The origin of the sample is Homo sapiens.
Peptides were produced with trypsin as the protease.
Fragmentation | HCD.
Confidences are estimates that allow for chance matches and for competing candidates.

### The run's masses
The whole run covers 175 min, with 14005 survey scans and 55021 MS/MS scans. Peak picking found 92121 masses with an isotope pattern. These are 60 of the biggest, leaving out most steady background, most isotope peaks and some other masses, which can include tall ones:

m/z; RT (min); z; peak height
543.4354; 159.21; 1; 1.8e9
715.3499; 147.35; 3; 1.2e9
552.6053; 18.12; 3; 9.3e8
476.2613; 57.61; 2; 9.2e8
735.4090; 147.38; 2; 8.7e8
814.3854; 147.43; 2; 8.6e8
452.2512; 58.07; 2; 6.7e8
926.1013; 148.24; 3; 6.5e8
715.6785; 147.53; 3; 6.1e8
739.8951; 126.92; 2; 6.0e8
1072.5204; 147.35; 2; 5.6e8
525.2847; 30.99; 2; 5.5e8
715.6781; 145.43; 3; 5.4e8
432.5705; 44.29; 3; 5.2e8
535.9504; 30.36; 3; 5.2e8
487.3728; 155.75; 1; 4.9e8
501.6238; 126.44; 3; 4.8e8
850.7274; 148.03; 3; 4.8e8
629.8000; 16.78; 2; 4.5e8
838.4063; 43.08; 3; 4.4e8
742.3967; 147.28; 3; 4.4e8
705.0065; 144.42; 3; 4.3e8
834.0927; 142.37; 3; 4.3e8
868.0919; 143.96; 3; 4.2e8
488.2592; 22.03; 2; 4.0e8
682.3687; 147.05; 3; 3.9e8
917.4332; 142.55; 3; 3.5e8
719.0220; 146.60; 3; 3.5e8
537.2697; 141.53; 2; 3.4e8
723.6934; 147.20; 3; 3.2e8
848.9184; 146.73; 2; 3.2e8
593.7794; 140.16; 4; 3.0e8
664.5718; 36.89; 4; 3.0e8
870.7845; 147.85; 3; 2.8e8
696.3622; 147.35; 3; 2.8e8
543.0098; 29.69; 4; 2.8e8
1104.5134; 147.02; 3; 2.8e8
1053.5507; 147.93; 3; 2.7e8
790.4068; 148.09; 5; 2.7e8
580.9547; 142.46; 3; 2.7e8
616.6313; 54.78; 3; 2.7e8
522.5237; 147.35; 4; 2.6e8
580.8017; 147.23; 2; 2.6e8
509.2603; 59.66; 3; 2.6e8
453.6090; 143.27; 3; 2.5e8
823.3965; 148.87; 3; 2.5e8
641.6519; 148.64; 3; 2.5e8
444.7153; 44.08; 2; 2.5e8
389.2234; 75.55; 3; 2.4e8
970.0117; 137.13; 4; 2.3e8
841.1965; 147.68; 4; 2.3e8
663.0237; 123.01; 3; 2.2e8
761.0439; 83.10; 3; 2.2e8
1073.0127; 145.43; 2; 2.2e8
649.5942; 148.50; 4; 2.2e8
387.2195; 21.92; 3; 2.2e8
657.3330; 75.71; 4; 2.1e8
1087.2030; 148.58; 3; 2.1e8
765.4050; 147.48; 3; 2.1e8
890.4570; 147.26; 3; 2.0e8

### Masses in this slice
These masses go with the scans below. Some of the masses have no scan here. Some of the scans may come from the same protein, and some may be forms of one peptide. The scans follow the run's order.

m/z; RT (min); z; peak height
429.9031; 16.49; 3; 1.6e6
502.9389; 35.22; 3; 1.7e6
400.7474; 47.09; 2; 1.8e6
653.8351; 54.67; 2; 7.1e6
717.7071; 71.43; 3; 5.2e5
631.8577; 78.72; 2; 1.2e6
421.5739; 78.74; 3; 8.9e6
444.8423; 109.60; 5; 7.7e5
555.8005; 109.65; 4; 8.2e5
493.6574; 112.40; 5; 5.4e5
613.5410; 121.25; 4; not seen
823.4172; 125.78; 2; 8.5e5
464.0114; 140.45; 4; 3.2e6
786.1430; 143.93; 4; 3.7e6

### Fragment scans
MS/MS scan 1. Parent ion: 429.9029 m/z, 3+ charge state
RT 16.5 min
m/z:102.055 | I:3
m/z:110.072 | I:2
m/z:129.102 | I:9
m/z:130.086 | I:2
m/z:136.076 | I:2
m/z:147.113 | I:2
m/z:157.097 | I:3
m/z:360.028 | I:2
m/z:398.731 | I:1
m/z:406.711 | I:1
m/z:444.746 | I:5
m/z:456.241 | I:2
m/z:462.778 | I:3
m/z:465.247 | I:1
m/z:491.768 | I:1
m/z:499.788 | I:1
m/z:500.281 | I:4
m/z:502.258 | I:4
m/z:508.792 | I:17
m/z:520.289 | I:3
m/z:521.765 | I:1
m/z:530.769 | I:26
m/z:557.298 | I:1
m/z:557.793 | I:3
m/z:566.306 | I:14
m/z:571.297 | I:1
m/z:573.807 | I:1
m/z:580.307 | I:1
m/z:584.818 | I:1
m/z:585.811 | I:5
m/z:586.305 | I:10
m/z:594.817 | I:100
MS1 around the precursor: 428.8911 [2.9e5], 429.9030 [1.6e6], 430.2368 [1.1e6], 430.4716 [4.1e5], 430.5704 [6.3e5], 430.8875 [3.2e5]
Interpretation: VGDQAQRRVMK, probability 99%
Ion assignments:
m/z 129.10: a2
m/z 130.09: y1-NH3
m/z 147.11: y1
m/z 157.10: b2
m/z 456.24: b8++
m/z 500.28: y8-NH3++
m/z 508.79: y8++
m/z 557.30: y9-H2O++
m/z 557.79: y9-NH3++
m/z 566.31: y9++
m/z 571.30: b10++
m/z 585.81: y10-H2O++
m/z 586.31: y10-NH3++
m/z 594.82: y10++

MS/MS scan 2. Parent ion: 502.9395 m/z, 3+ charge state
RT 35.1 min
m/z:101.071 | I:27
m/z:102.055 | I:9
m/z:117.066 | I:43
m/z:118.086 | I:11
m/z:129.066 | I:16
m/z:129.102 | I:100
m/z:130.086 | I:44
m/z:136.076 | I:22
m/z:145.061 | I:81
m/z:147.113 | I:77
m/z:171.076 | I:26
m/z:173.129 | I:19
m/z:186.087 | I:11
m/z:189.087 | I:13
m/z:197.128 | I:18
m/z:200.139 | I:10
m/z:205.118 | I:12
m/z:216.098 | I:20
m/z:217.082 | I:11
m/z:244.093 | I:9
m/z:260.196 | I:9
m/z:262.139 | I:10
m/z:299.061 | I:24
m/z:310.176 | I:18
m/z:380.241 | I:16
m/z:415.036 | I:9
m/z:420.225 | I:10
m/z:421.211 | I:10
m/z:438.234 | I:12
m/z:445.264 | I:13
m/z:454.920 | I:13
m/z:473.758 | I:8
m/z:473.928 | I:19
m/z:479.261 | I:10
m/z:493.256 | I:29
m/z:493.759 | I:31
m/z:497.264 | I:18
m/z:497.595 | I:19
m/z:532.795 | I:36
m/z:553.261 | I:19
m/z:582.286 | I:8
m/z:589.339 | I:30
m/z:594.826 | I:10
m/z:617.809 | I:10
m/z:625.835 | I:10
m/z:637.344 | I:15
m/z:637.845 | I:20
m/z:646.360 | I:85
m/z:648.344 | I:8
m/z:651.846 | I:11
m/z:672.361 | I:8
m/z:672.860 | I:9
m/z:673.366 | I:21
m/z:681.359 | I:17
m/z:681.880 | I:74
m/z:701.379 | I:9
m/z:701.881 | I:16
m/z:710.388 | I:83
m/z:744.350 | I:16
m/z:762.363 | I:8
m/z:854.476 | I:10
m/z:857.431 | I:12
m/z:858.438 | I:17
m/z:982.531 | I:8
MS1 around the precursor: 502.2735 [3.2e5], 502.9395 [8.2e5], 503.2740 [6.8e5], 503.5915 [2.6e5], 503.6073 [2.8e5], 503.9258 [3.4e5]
Interpretation: SGANINRIKDQYK, probability 99%
Ion assignments:
m/z 101.07: imm. Q
m/z 117.07: a2
m/z 129.07: internal GA
m/z 129.10: y1-H2O
m/z 130.09: y1-NH3
m/z 136.08: imm. Y
m/z 145.06: b2
m/z 147.11: y1
m/z 186.09: internal AN
m/z 216.10: b3
m/z 244.09: internal DQ
m/z 310.18: y2
m/z 420.23: y3-H2O
m/z 421.21: y3-NH3
m/z 438.23: y3
m/z 454.92: y11+++
m/z 473.93: y12+++
m/z 497.26: precursor-NH3+++
m/z 497.60: precursor-NH3+++ M+1
m/z 532.80: y8++
m/z 553.26: y4
m/z 589.34: y9++
m/z 637.85: y10-NH3++
m/z 646.36: y10++
m/z 673.37: y11-NH3++
m/z 681.36: y5
m/z 681.88: y11++
m/z 701.38: y12-H2O++
m/z 701.88: y12-NH3++
m/z 710.39: y12++

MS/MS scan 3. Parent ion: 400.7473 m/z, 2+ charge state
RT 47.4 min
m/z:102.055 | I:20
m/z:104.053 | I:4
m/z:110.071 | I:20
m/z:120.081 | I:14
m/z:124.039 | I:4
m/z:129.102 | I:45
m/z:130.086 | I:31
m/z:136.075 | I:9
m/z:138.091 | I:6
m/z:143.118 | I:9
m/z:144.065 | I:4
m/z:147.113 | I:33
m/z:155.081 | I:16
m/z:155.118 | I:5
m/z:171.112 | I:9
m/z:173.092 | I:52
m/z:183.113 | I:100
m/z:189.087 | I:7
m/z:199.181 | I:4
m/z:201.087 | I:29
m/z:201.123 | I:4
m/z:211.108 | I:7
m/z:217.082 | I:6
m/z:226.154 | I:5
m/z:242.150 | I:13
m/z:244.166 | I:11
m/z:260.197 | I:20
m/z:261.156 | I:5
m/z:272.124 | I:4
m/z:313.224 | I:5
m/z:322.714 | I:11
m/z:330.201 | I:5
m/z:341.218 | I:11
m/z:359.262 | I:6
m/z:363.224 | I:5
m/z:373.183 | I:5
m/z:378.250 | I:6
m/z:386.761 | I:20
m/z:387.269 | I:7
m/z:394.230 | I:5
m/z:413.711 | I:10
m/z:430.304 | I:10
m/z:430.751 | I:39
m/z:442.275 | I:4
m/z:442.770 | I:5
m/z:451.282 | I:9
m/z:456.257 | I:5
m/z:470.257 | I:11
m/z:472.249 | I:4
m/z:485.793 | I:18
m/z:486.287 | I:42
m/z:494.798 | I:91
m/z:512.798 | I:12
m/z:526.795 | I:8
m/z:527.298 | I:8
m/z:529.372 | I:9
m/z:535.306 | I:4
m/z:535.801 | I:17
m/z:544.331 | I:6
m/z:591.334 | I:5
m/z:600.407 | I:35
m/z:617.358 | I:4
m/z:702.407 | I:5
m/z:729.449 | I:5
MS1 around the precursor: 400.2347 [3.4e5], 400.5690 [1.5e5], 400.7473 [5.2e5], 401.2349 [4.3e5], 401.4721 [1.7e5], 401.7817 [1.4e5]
Interpretation: AEILINK, probability 85%
Ion assignments:
m/z 102.06: imm. E
m/z 129.10: y1-H2O
m/z 130.09: y1-NH3
m/z 147.11: y1
m/z 173.09: a2
m/z 201.09: b2
m/z 244.17: y4++
m/z 261.16: y2
m/z 341.22: internal LIN
m/z 600.41: y5
m/z 729.45: y6

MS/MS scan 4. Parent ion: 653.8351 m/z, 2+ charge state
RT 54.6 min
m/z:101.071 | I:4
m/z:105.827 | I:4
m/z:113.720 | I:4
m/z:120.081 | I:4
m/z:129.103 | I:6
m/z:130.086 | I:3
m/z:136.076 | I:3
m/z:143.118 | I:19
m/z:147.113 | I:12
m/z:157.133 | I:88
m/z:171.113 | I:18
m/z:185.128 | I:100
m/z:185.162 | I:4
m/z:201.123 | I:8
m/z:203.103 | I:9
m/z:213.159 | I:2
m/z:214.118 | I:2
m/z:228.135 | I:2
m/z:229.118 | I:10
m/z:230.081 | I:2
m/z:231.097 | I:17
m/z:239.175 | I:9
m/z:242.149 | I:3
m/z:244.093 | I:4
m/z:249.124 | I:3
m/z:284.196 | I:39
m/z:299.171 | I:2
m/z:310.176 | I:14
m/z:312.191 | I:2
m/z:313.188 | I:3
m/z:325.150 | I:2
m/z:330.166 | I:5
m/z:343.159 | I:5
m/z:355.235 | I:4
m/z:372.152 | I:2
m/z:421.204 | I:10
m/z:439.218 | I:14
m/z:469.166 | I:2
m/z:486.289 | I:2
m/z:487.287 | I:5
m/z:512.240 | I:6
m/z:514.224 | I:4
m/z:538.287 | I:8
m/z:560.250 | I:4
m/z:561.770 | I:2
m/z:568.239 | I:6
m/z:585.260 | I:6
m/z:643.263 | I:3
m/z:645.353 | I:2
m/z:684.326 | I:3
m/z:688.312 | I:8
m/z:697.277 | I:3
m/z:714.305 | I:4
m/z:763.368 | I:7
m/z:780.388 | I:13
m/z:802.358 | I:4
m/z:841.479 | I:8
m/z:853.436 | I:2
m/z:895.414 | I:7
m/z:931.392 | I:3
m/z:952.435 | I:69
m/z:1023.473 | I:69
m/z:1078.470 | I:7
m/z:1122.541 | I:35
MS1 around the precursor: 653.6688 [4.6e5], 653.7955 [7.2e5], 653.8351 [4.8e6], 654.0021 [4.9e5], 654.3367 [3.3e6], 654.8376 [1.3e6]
Interpretation: AIVAGDQNVEYK, probability 99%
Ion assignments:
m/z 101.07: imm. Q
m/z 129.10: y1-H2O
m/z 130.09: y1-NH3
m/z 136.08: imm. Y
m/z 143.12: internal VA-CO
m/z 147.11: y1
m/z 157.13: a2
m/z 171.11: internal VA
m/z 185.13: b2
m/z 185.16: internal IV-CO
m/z 201.12: internal VE-CO
m/z 213.16: internal IV
m/z 214.12: internal NV
m/z 228.14: internal VAG
m/z 229.12: internal VE
m/z 244.09: internal DQ
m/z 284.20: b3
m/z 310.18: y2
m/z 325.15: internal NVE-H2O
m/z 343.16: internal NVE
m/z 355.24: b4
m/z 372.15: internal AGDQ
m/z 421.20: y3-H2O
m/z 439.22: y3
m/z 512.24: y9++
m/z 538.29: y4
m/z 561.77: y10++
m/z 763.37: y6-NH3
m/z 780.39: y6
m/z 895.41: y7
m/z 952.44: y8
m/z 1023.47: y9
m/z 1122.54: y10
Likely also present: TEVVMNSQQTPVGTPKDK (3+), giving b2 231.10, b3 330.17, y4 487.29, y6 645.35, y8 841.48

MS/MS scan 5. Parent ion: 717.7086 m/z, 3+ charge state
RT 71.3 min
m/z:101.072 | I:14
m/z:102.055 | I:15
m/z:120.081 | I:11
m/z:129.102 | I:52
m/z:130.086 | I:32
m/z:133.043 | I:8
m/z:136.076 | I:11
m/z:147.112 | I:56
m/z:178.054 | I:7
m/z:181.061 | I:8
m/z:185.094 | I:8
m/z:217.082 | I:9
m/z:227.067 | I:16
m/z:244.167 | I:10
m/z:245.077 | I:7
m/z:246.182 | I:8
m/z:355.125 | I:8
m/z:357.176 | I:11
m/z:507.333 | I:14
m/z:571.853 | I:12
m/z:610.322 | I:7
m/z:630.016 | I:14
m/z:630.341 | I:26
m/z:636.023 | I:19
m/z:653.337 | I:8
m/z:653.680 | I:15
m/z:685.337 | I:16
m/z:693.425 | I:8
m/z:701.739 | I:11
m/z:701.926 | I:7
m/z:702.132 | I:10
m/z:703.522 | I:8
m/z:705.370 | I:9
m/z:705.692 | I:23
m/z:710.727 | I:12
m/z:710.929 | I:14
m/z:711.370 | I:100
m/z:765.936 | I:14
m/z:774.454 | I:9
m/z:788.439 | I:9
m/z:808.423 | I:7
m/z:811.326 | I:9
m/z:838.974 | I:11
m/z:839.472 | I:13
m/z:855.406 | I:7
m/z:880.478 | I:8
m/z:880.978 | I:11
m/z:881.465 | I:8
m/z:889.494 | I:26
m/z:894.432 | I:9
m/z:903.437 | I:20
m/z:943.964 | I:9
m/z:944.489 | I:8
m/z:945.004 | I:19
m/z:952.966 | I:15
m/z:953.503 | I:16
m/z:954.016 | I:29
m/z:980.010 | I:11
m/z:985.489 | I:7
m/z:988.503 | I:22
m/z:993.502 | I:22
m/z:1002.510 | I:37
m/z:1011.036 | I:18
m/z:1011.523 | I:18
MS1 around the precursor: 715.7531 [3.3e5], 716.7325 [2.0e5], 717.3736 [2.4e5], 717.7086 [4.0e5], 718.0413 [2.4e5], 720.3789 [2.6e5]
Interpretation: EDQTEYLEEQRIKEIVK selected as M+1, probability 90%
Ion assignments:
m/z 101.07: imm. Q
m/z 102.06: a1
m/z 129.10: y1-H2O
m/z 130.09: y1-NH3
m/z 136.08: imm. Y
m/z 147.11: y1
m/z 217.08: a2
m/z 227.07: b2-H2O
m/z 245.08: b2
m/z 246.18: y2
m/z 355.13: b3-H2O
m/z 507.33: y8++
m/z 571.85: y9++
m/z 636.02: y15+++
m/z 711.37: precursor-H2O+++
m/z 765.94: y12-NH3++
m/z 774.45: y12++
m/z 838.97: y13++
m/z 839.47: y13++ M+1
m/z 880.48: y14-H2O++
m/z 880.98: y14-NH3++
m/z 889.49: y14++
m/z 943.96: b15-H2O++
m/z 945.00: y15-NH3++
m/z 952.97: b15++
m/z 953.50: y15++
m/z 993.50: b16-H2O++
m/z 1002.51: b16++
m/z 1011.04: y16++

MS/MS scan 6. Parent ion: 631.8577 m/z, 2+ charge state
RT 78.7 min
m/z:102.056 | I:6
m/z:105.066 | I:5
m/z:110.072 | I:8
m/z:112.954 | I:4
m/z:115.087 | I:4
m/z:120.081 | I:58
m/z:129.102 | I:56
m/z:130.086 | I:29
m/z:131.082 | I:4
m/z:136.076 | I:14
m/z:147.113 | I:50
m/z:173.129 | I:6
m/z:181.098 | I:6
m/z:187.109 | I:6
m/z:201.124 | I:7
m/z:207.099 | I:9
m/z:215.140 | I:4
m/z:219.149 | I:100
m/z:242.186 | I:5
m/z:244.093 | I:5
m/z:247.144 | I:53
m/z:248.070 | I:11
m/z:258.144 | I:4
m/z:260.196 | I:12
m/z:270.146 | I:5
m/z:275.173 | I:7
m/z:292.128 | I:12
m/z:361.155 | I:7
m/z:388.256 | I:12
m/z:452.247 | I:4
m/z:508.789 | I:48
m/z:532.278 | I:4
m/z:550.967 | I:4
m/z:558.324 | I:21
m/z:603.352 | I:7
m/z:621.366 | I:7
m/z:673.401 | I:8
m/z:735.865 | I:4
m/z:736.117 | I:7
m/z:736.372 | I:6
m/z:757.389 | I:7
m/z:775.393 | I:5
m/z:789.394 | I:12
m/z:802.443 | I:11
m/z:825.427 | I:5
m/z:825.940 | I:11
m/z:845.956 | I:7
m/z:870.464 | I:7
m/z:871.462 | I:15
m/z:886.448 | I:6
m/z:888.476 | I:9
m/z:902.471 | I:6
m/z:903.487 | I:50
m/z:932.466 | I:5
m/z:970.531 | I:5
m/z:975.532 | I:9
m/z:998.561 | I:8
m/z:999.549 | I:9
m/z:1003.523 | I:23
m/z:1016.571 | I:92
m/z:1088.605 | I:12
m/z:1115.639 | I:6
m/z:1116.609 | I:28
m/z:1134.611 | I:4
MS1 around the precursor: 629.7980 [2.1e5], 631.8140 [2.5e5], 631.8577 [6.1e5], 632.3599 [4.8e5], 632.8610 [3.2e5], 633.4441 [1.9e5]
Interpretation: FVLTEREGALK, probability 99%
Ion assignments:
m/z 102.06: imm. E
m/z 120.08: imm. F
m/z 129.10: y1-H2O
m/z 130.09: y1-NH3
m/z 147.11: y1
m/z 215.14: internal LT
m/z 219.15: a2
m/z 242.19: y2-H2O
m/z 247.14: b2
m/z 260.20: y2
m/z 388.26: y4
m/z 452.25: y8++
m/z 508.79: y9++
m/z 558.32: y10++
m/z 673.40: y6
m/z 802.44: y7
m/z 903.49: y8
m/z 998.56: y9-H2O
m/z 999.55: y9-NH3
m/z 1003.52: b9
m/z 1016.57: y9
m/z 1088.61: a10
m/z 1115.64: y10
m/z 1116.61: b10

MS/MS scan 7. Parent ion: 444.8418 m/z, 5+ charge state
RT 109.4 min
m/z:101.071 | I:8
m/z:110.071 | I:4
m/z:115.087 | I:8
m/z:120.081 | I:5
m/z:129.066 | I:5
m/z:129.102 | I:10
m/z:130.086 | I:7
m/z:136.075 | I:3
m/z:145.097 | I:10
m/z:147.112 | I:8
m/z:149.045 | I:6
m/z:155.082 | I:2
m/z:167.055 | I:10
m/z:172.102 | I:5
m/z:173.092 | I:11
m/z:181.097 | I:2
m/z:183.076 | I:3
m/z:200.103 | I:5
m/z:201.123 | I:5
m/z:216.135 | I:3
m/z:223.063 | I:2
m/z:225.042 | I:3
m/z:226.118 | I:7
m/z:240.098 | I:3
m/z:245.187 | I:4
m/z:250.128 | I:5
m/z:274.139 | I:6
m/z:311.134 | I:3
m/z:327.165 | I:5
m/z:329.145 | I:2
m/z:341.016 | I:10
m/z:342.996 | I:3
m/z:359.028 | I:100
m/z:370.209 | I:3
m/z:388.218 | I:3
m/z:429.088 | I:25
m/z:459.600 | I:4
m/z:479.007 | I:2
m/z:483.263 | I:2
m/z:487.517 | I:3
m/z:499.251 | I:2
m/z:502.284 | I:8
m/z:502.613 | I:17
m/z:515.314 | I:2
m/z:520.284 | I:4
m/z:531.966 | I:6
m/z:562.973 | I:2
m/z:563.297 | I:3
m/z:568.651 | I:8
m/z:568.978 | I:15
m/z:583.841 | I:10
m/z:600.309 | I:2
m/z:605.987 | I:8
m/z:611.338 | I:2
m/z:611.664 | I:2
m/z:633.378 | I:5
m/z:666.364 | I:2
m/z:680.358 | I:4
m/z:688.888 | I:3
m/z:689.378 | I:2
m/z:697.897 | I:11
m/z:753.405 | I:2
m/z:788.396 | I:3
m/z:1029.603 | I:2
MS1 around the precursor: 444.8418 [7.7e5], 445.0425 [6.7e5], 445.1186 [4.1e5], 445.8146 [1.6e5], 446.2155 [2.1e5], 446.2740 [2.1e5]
Interpretation: TATPQQAQEVHEKLRGWLK, probability 99%
Ion assignments:
m/z 101.07: imm. Q
m/z 110.07: imm. H
m/z 129.10: y1-H2O
m/z 130.09: y1-NH3
m/z 145.10: a2
m/z 147.11: y1
m/z 155.08: b2-H2O
m/z 173.09: b2
m/z 274.14: b3
m/z 311.13: internal AQE-H2O
m/z 327.17: internal TPQ
m/z 329.15: internal AQE
m/z 499.25: b5
m/z 515.31: y8++
m/z 531.97: y13+++
m/z 583.84: y9++
m/z 633.38: y10++
m/z 688.89: y11-H2O++
m/z 689.38: y11-NH3++
m/z 697.90: y11++

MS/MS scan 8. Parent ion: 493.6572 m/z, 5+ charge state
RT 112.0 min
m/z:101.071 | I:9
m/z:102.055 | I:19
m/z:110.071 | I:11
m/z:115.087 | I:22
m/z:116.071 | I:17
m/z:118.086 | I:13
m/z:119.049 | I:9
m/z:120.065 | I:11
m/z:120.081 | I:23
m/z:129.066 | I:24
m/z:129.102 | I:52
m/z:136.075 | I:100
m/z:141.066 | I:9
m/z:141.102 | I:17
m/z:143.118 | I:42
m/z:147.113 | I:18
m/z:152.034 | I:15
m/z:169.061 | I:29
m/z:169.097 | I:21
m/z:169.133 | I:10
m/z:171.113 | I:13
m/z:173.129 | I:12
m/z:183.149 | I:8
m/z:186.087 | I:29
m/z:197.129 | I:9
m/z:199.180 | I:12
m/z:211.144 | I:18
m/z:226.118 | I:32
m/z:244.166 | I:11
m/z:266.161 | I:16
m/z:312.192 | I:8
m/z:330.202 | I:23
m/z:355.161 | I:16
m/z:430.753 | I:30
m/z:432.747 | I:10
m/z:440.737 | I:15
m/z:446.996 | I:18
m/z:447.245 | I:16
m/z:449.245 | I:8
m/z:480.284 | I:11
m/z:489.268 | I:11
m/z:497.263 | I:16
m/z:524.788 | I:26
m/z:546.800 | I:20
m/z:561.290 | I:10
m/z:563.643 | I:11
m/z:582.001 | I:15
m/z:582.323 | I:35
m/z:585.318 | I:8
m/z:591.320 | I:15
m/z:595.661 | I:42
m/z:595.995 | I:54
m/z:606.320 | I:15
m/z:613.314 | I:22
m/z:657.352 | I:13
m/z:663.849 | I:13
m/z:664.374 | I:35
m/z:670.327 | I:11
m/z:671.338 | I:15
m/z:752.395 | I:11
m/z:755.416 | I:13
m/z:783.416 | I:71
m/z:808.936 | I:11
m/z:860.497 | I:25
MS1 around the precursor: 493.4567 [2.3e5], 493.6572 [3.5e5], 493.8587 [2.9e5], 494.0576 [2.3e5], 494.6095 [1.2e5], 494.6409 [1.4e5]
Interpretation: AVDRPMLPQEYAVEAHFKHKP selected as M+1, probability 99%
Ion assignments:
m/z 101.07: imm. Q
m/z 102.06: imm. E
m/z 110.07: imm. H
m/z 116.07: y1
m/z 120.08: imm. F
m/z 136.08: imm. Y
m/z 143.12: a2
m/z 171.11: b2
m/z 244.17: y2
m/z 355.16: internal PQE
m/z 432.75: y7++
m/z 440.74: b8++
m/z 497.26: y8++
m/z 546.80: y9++
m/z 582.32: y10++
m/z 663.85: y11++
m/z 670.33: b6
m/z 783.42: b7

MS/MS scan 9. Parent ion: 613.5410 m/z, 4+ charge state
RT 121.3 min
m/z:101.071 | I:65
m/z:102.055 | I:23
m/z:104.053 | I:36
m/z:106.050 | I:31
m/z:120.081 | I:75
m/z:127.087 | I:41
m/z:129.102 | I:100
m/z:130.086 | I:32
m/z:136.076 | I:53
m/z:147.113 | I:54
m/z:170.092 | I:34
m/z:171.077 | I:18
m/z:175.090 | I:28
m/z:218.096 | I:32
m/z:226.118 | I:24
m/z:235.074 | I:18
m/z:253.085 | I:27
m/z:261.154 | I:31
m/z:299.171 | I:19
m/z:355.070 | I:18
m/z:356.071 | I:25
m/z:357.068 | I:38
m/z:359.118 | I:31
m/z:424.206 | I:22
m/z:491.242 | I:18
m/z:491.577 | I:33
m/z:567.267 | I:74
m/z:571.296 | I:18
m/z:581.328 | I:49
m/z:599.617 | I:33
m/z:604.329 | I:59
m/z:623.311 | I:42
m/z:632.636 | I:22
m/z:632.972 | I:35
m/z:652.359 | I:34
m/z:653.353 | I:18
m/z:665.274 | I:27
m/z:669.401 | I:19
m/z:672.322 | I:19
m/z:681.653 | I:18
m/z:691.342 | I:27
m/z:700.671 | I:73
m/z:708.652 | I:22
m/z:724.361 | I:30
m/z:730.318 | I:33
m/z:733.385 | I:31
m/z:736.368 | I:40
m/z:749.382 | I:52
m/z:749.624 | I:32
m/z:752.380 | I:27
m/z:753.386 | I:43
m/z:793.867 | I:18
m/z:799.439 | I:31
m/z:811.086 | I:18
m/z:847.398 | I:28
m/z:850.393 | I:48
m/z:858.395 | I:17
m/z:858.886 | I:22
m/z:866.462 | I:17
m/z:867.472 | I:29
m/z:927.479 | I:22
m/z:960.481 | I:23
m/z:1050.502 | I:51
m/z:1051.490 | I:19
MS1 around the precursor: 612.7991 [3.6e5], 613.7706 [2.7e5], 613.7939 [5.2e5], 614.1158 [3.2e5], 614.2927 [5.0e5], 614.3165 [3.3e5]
Interpretation: KDYEEIGPSIC[Carbamidomethyl]RHNPVFGVM[Oxidation]S, probability 90%
Ion assignments:
m/z 102.06: imm. E
m/z 104.05: imm. M
m/z 106.05: y1
m/z 120.08: imm. F
m/z 136.08: imm. Y
m/z 226.12: b2-H2O
m/z 235.07: y2-H2O
m/z 253.09: y2
m/z 567.27: b14+++
m/z 599.62: b15+++
m/z 632.64: b16+++
m/z 632.97: b16+++ M+1
m/z 665.27: b5
m/z 681.65: b17+++
m/z 700.67: b18+++
m/z 752.38: y7
m/z 850.39: b14++
m/z 1050.50: b18++

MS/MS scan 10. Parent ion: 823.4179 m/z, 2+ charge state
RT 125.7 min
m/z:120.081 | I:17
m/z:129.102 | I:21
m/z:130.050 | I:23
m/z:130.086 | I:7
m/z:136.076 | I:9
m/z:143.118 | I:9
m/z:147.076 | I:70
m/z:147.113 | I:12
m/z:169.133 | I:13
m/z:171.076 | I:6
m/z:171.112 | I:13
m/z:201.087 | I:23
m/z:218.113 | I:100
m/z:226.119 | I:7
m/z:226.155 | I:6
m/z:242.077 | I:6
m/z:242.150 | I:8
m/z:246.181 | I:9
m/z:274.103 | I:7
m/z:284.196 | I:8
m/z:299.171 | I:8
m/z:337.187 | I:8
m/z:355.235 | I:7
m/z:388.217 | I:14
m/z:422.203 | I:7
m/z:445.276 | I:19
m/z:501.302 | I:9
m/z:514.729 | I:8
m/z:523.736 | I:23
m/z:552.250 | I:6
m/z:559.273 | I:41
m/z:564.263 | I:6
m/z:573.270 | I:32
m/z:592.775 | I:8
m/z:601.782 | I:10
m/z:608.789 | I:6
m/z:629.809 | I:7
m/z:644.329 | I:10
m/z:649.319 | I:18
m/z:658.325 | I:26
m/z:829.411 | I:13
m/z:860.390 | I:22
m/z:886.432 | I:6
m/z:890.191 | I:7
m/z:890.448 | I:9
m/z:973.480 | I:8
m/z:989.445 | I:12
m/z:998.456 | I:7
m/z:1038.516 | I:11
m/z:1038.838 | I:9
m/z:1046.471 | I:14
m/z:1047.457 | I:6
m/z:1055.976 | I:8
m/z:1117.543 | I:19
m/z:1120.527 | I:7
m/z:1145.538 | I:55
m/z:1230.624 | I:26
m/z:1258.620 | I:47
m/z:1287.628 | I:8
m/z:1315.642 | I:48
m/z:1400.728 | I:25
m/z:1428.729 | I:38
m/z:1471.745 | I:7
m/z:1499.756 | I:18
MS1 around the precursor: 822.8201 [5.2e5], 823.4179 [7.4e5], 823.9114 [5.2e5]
Interpretation: TGN[Deamidated]AGSRLAC[Carbamidomethyl]GVIGIAQ, probability 98%
Ion assignments:
m/z 130.05: y1-NH3
m/z 143.12: internal IG-CO
m/z 147.08: y1
m/z 171.11: internal IG
m/z 201.09: y2-NH3
m/z 218.11: y2
m/z 242.15: internal GIA
m/z 274.10: b3
m/z 284.20: internal IGI
m/z 355.24: internal IGIA
m/z 388.22: y4
m/z 501.30: y5
m/z 514.73: b11-H2O++
m/z 523.74: b11++
m/z 564.26: b12-H2O++
m/z 573.27: b12++
m/z 629.81: b13++
m/z 649.32: b14-H2O++
m/z 658.33: b14++
m/z 829.41: b9
m/z 989.45: b10
m/z 1046.47: b11
m/z 1117.54: a12
m/z 1145.54: b12
m/z 1230.62: a13
m/z 1258.62: b13
m/z 1315.64: b14
m/z 1400.73: a15
m/z 1428.73: b15
m/z 1499.76: b16

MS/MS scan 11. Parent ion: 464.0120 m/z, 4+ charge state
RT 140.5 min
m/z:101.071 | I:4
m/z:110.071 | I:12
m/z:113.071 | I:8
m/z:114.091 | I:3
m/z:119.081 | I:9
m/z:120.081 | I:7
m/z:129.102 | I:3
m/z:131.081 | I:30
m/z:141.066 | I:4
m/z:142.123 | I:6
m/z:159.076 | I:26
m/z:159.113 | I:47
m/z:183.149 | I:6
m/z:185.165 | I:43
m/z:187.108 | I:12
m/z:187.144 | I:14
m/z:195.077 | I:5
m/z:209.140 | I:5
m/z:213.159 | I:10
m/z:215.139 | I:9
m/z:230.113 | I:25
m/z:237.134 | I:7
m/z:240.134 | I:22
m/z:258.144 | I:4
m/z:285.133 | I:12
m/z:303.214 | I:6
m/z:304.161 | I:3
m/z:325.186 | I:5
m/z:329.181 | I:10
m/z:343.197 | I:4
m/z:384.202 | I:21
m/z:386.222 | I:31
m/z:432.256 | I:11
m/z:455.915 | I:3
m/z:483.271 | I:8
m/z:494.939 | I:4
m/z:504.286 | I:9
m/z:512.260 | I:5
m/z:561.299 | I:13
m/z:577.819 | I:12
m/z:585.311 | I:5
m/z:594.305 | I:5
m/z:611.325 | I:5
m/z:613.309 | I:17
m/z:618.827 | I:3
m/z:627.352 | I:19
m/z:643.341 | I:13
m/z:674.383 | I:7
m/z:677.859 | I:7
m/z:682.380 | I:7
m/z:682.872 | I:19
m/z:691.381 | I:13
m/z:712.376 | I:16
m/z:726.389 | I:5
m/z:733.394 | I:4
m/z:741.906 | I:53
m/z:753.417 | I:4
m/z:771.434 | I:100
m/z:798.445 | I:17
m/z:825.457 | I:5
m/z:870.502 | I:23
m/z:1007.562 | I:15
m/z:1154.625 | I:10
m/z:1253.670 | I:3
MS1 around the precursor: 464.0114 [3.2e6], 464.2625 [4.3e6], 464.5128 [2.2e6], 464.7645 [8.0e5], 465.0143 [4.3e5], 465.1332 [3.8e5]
Interpretation: ASVITQVFHVPLEERK, probability 99%
Ion assignments:
m/z 101.07: imm. Q
m/z 110.07: imm. H
m/z 120.08: imm. F
m/z 129.10: y1-H2O
m/z 131.08: a2
m/z 141.07: b2-H2O
m/z 159.08: b2
m/z 159.11: internal SV-CO
m/z 185.17: internal VI-CO
m/z 187.11: internal SV
m/z 187.14: internal IT-CO
m/z 209.14: internal HV-CO
m/z 213.16: internal VI
m/z 215.14: internal IT
m/z 230.11: internal TQ
m/z 237.13: internal HV
m/z 240.13: b3-H2O
m/z 258.14: b3
m/z 285.13: internal FH
m/z 303.21: y2
m/z 325.19: internal ITQ-H2O
m/z 329.18: y5-NH3++
m/z 343.20: internal ITQ
m/z 384.20: internal VFH
m/z 386.22: y6++
m/z 432.26: y3
m/z 483.27: internal VFHV
m/z 494.94: y12+++
m/z 504.29: y8++
m/z 512.26: internal QVFH
m/z 561.30: y4
m/z 577.82: y9++
m/z 627.35: y10++
m/z 674.38: y5
m/z 682.38: b7-NH3
m/z 682.87: y11-NH3++
m/z 691.38: y11++
m/z 733.39: y12-NH3++
m/z 741.91: y12++
m/z 753.42: y6-H2O
m/z 771.43: y6
m/z 798.45: y13++
m/z 870.50: y7
m/z 1007.56: y8
m/z 1154.63: y9

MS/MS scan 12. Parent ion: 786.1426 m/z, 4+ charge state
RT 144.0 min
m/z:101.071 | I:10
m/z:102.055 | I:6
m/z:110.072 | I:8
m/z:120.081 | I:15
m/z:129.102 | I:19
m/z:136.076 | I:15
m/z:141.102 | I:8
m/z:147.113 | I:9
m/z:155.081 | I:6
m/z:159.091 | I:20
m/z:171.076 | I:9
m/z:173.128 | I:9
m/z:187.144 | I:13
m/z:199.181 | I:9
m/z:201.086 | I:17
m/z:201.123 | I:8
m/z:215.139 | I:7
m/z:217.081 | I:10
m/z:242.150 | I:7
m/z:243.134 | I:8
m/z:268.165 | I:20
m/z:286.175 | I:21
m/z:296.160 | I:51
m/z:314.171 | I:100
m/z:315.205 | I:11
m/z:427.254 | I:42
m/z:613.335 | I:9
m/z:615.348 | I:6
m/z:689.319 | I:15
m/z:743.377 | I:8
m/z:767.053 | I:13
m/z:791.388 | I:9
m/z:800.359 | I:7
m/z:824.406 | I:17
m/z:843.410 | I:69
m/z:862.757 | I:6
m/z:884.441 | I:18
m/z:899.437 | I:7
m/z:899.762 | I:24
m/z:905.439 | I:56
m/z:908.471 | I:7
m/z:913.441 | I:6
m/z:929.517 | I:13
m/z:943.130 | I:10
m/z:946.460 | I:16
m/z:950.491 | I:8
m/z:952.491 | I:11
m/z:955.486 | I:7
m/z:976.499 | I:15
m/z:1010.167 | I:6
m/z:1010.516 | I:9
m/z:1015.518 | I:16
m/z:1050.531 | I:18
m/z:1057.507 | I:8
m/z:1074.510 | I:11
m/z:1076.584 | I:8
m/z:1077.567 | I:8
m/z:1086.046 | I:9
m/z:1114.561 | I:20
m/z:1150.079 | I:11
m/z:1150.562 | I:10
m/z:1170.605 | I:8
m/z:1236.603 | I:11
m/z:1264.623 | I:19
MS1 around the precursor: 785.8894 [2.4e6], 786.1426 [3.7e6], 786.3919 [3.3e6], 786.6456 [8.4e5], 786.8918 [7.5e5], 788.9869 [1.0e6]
Interpretation: no peptide assigned

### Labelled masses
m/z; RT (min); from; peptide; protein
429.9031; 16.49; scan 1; VGDQAQRRVMK; ACTR3
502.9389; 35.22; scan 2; SGANINRIKDQYK; HDLBP
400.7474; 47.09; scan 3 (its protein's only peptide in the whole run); AEILINK; MTUS1 (rests on one peptide)
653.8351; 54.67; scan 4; AIVAGDQNVEYK; FHL1 (or a close relative)
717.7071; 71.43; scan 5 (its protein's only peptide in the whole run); EDQTEYLEEQRIKEIVK selected as M+1; HSP90AA2P (rests on one peptide)
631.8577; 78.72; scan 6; FVLTEREGALK; ADAP1
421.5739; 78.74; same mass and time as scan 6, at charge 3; FVLTEREGALK; ADAP1
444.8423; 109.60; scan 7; TATPQQAQEVHEKLRGWLK; TPI1
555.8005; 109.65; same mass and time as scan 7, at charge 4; TATPQQAQEVHEKLRGWLK; TPI1
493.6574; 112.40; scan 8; AVDRPMLPQEYAVEAHFKHKP selected as M+1; ADAP1
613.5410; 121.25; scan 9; KDYEEIGPSIC[Carbamidomethyl]RHNPVFGVM[Oxidation]S; ACTR3
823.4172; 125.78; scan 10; TGN[Deamidated]AGSRLAC[Carbamidomethyl]GVIGIAQ; SOD1
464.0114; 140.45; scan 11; ASVITQVFHVPLEERK; HDLBP
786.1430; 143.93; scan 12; not assigned; -

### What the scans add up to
- Scans 1 and 9: 2 peptides of Actin-related protein 3 (ACTR3, P61158). These scans cover residues 43-53 and 398-418 of its 418 residues.
- Scans 2 and 11: 2 peptides of Vigilin (HDLBP, Q00341). These scans cover residues 73-88 and 454-466 of its 1268 residues.
- Scans 6 and 8: 2 peptides of Arf-GAP with dual PH domain-containing protein 1 (ADAP1, O75689). These scans cover residues 151-161 and 354-374 of its 374 residues.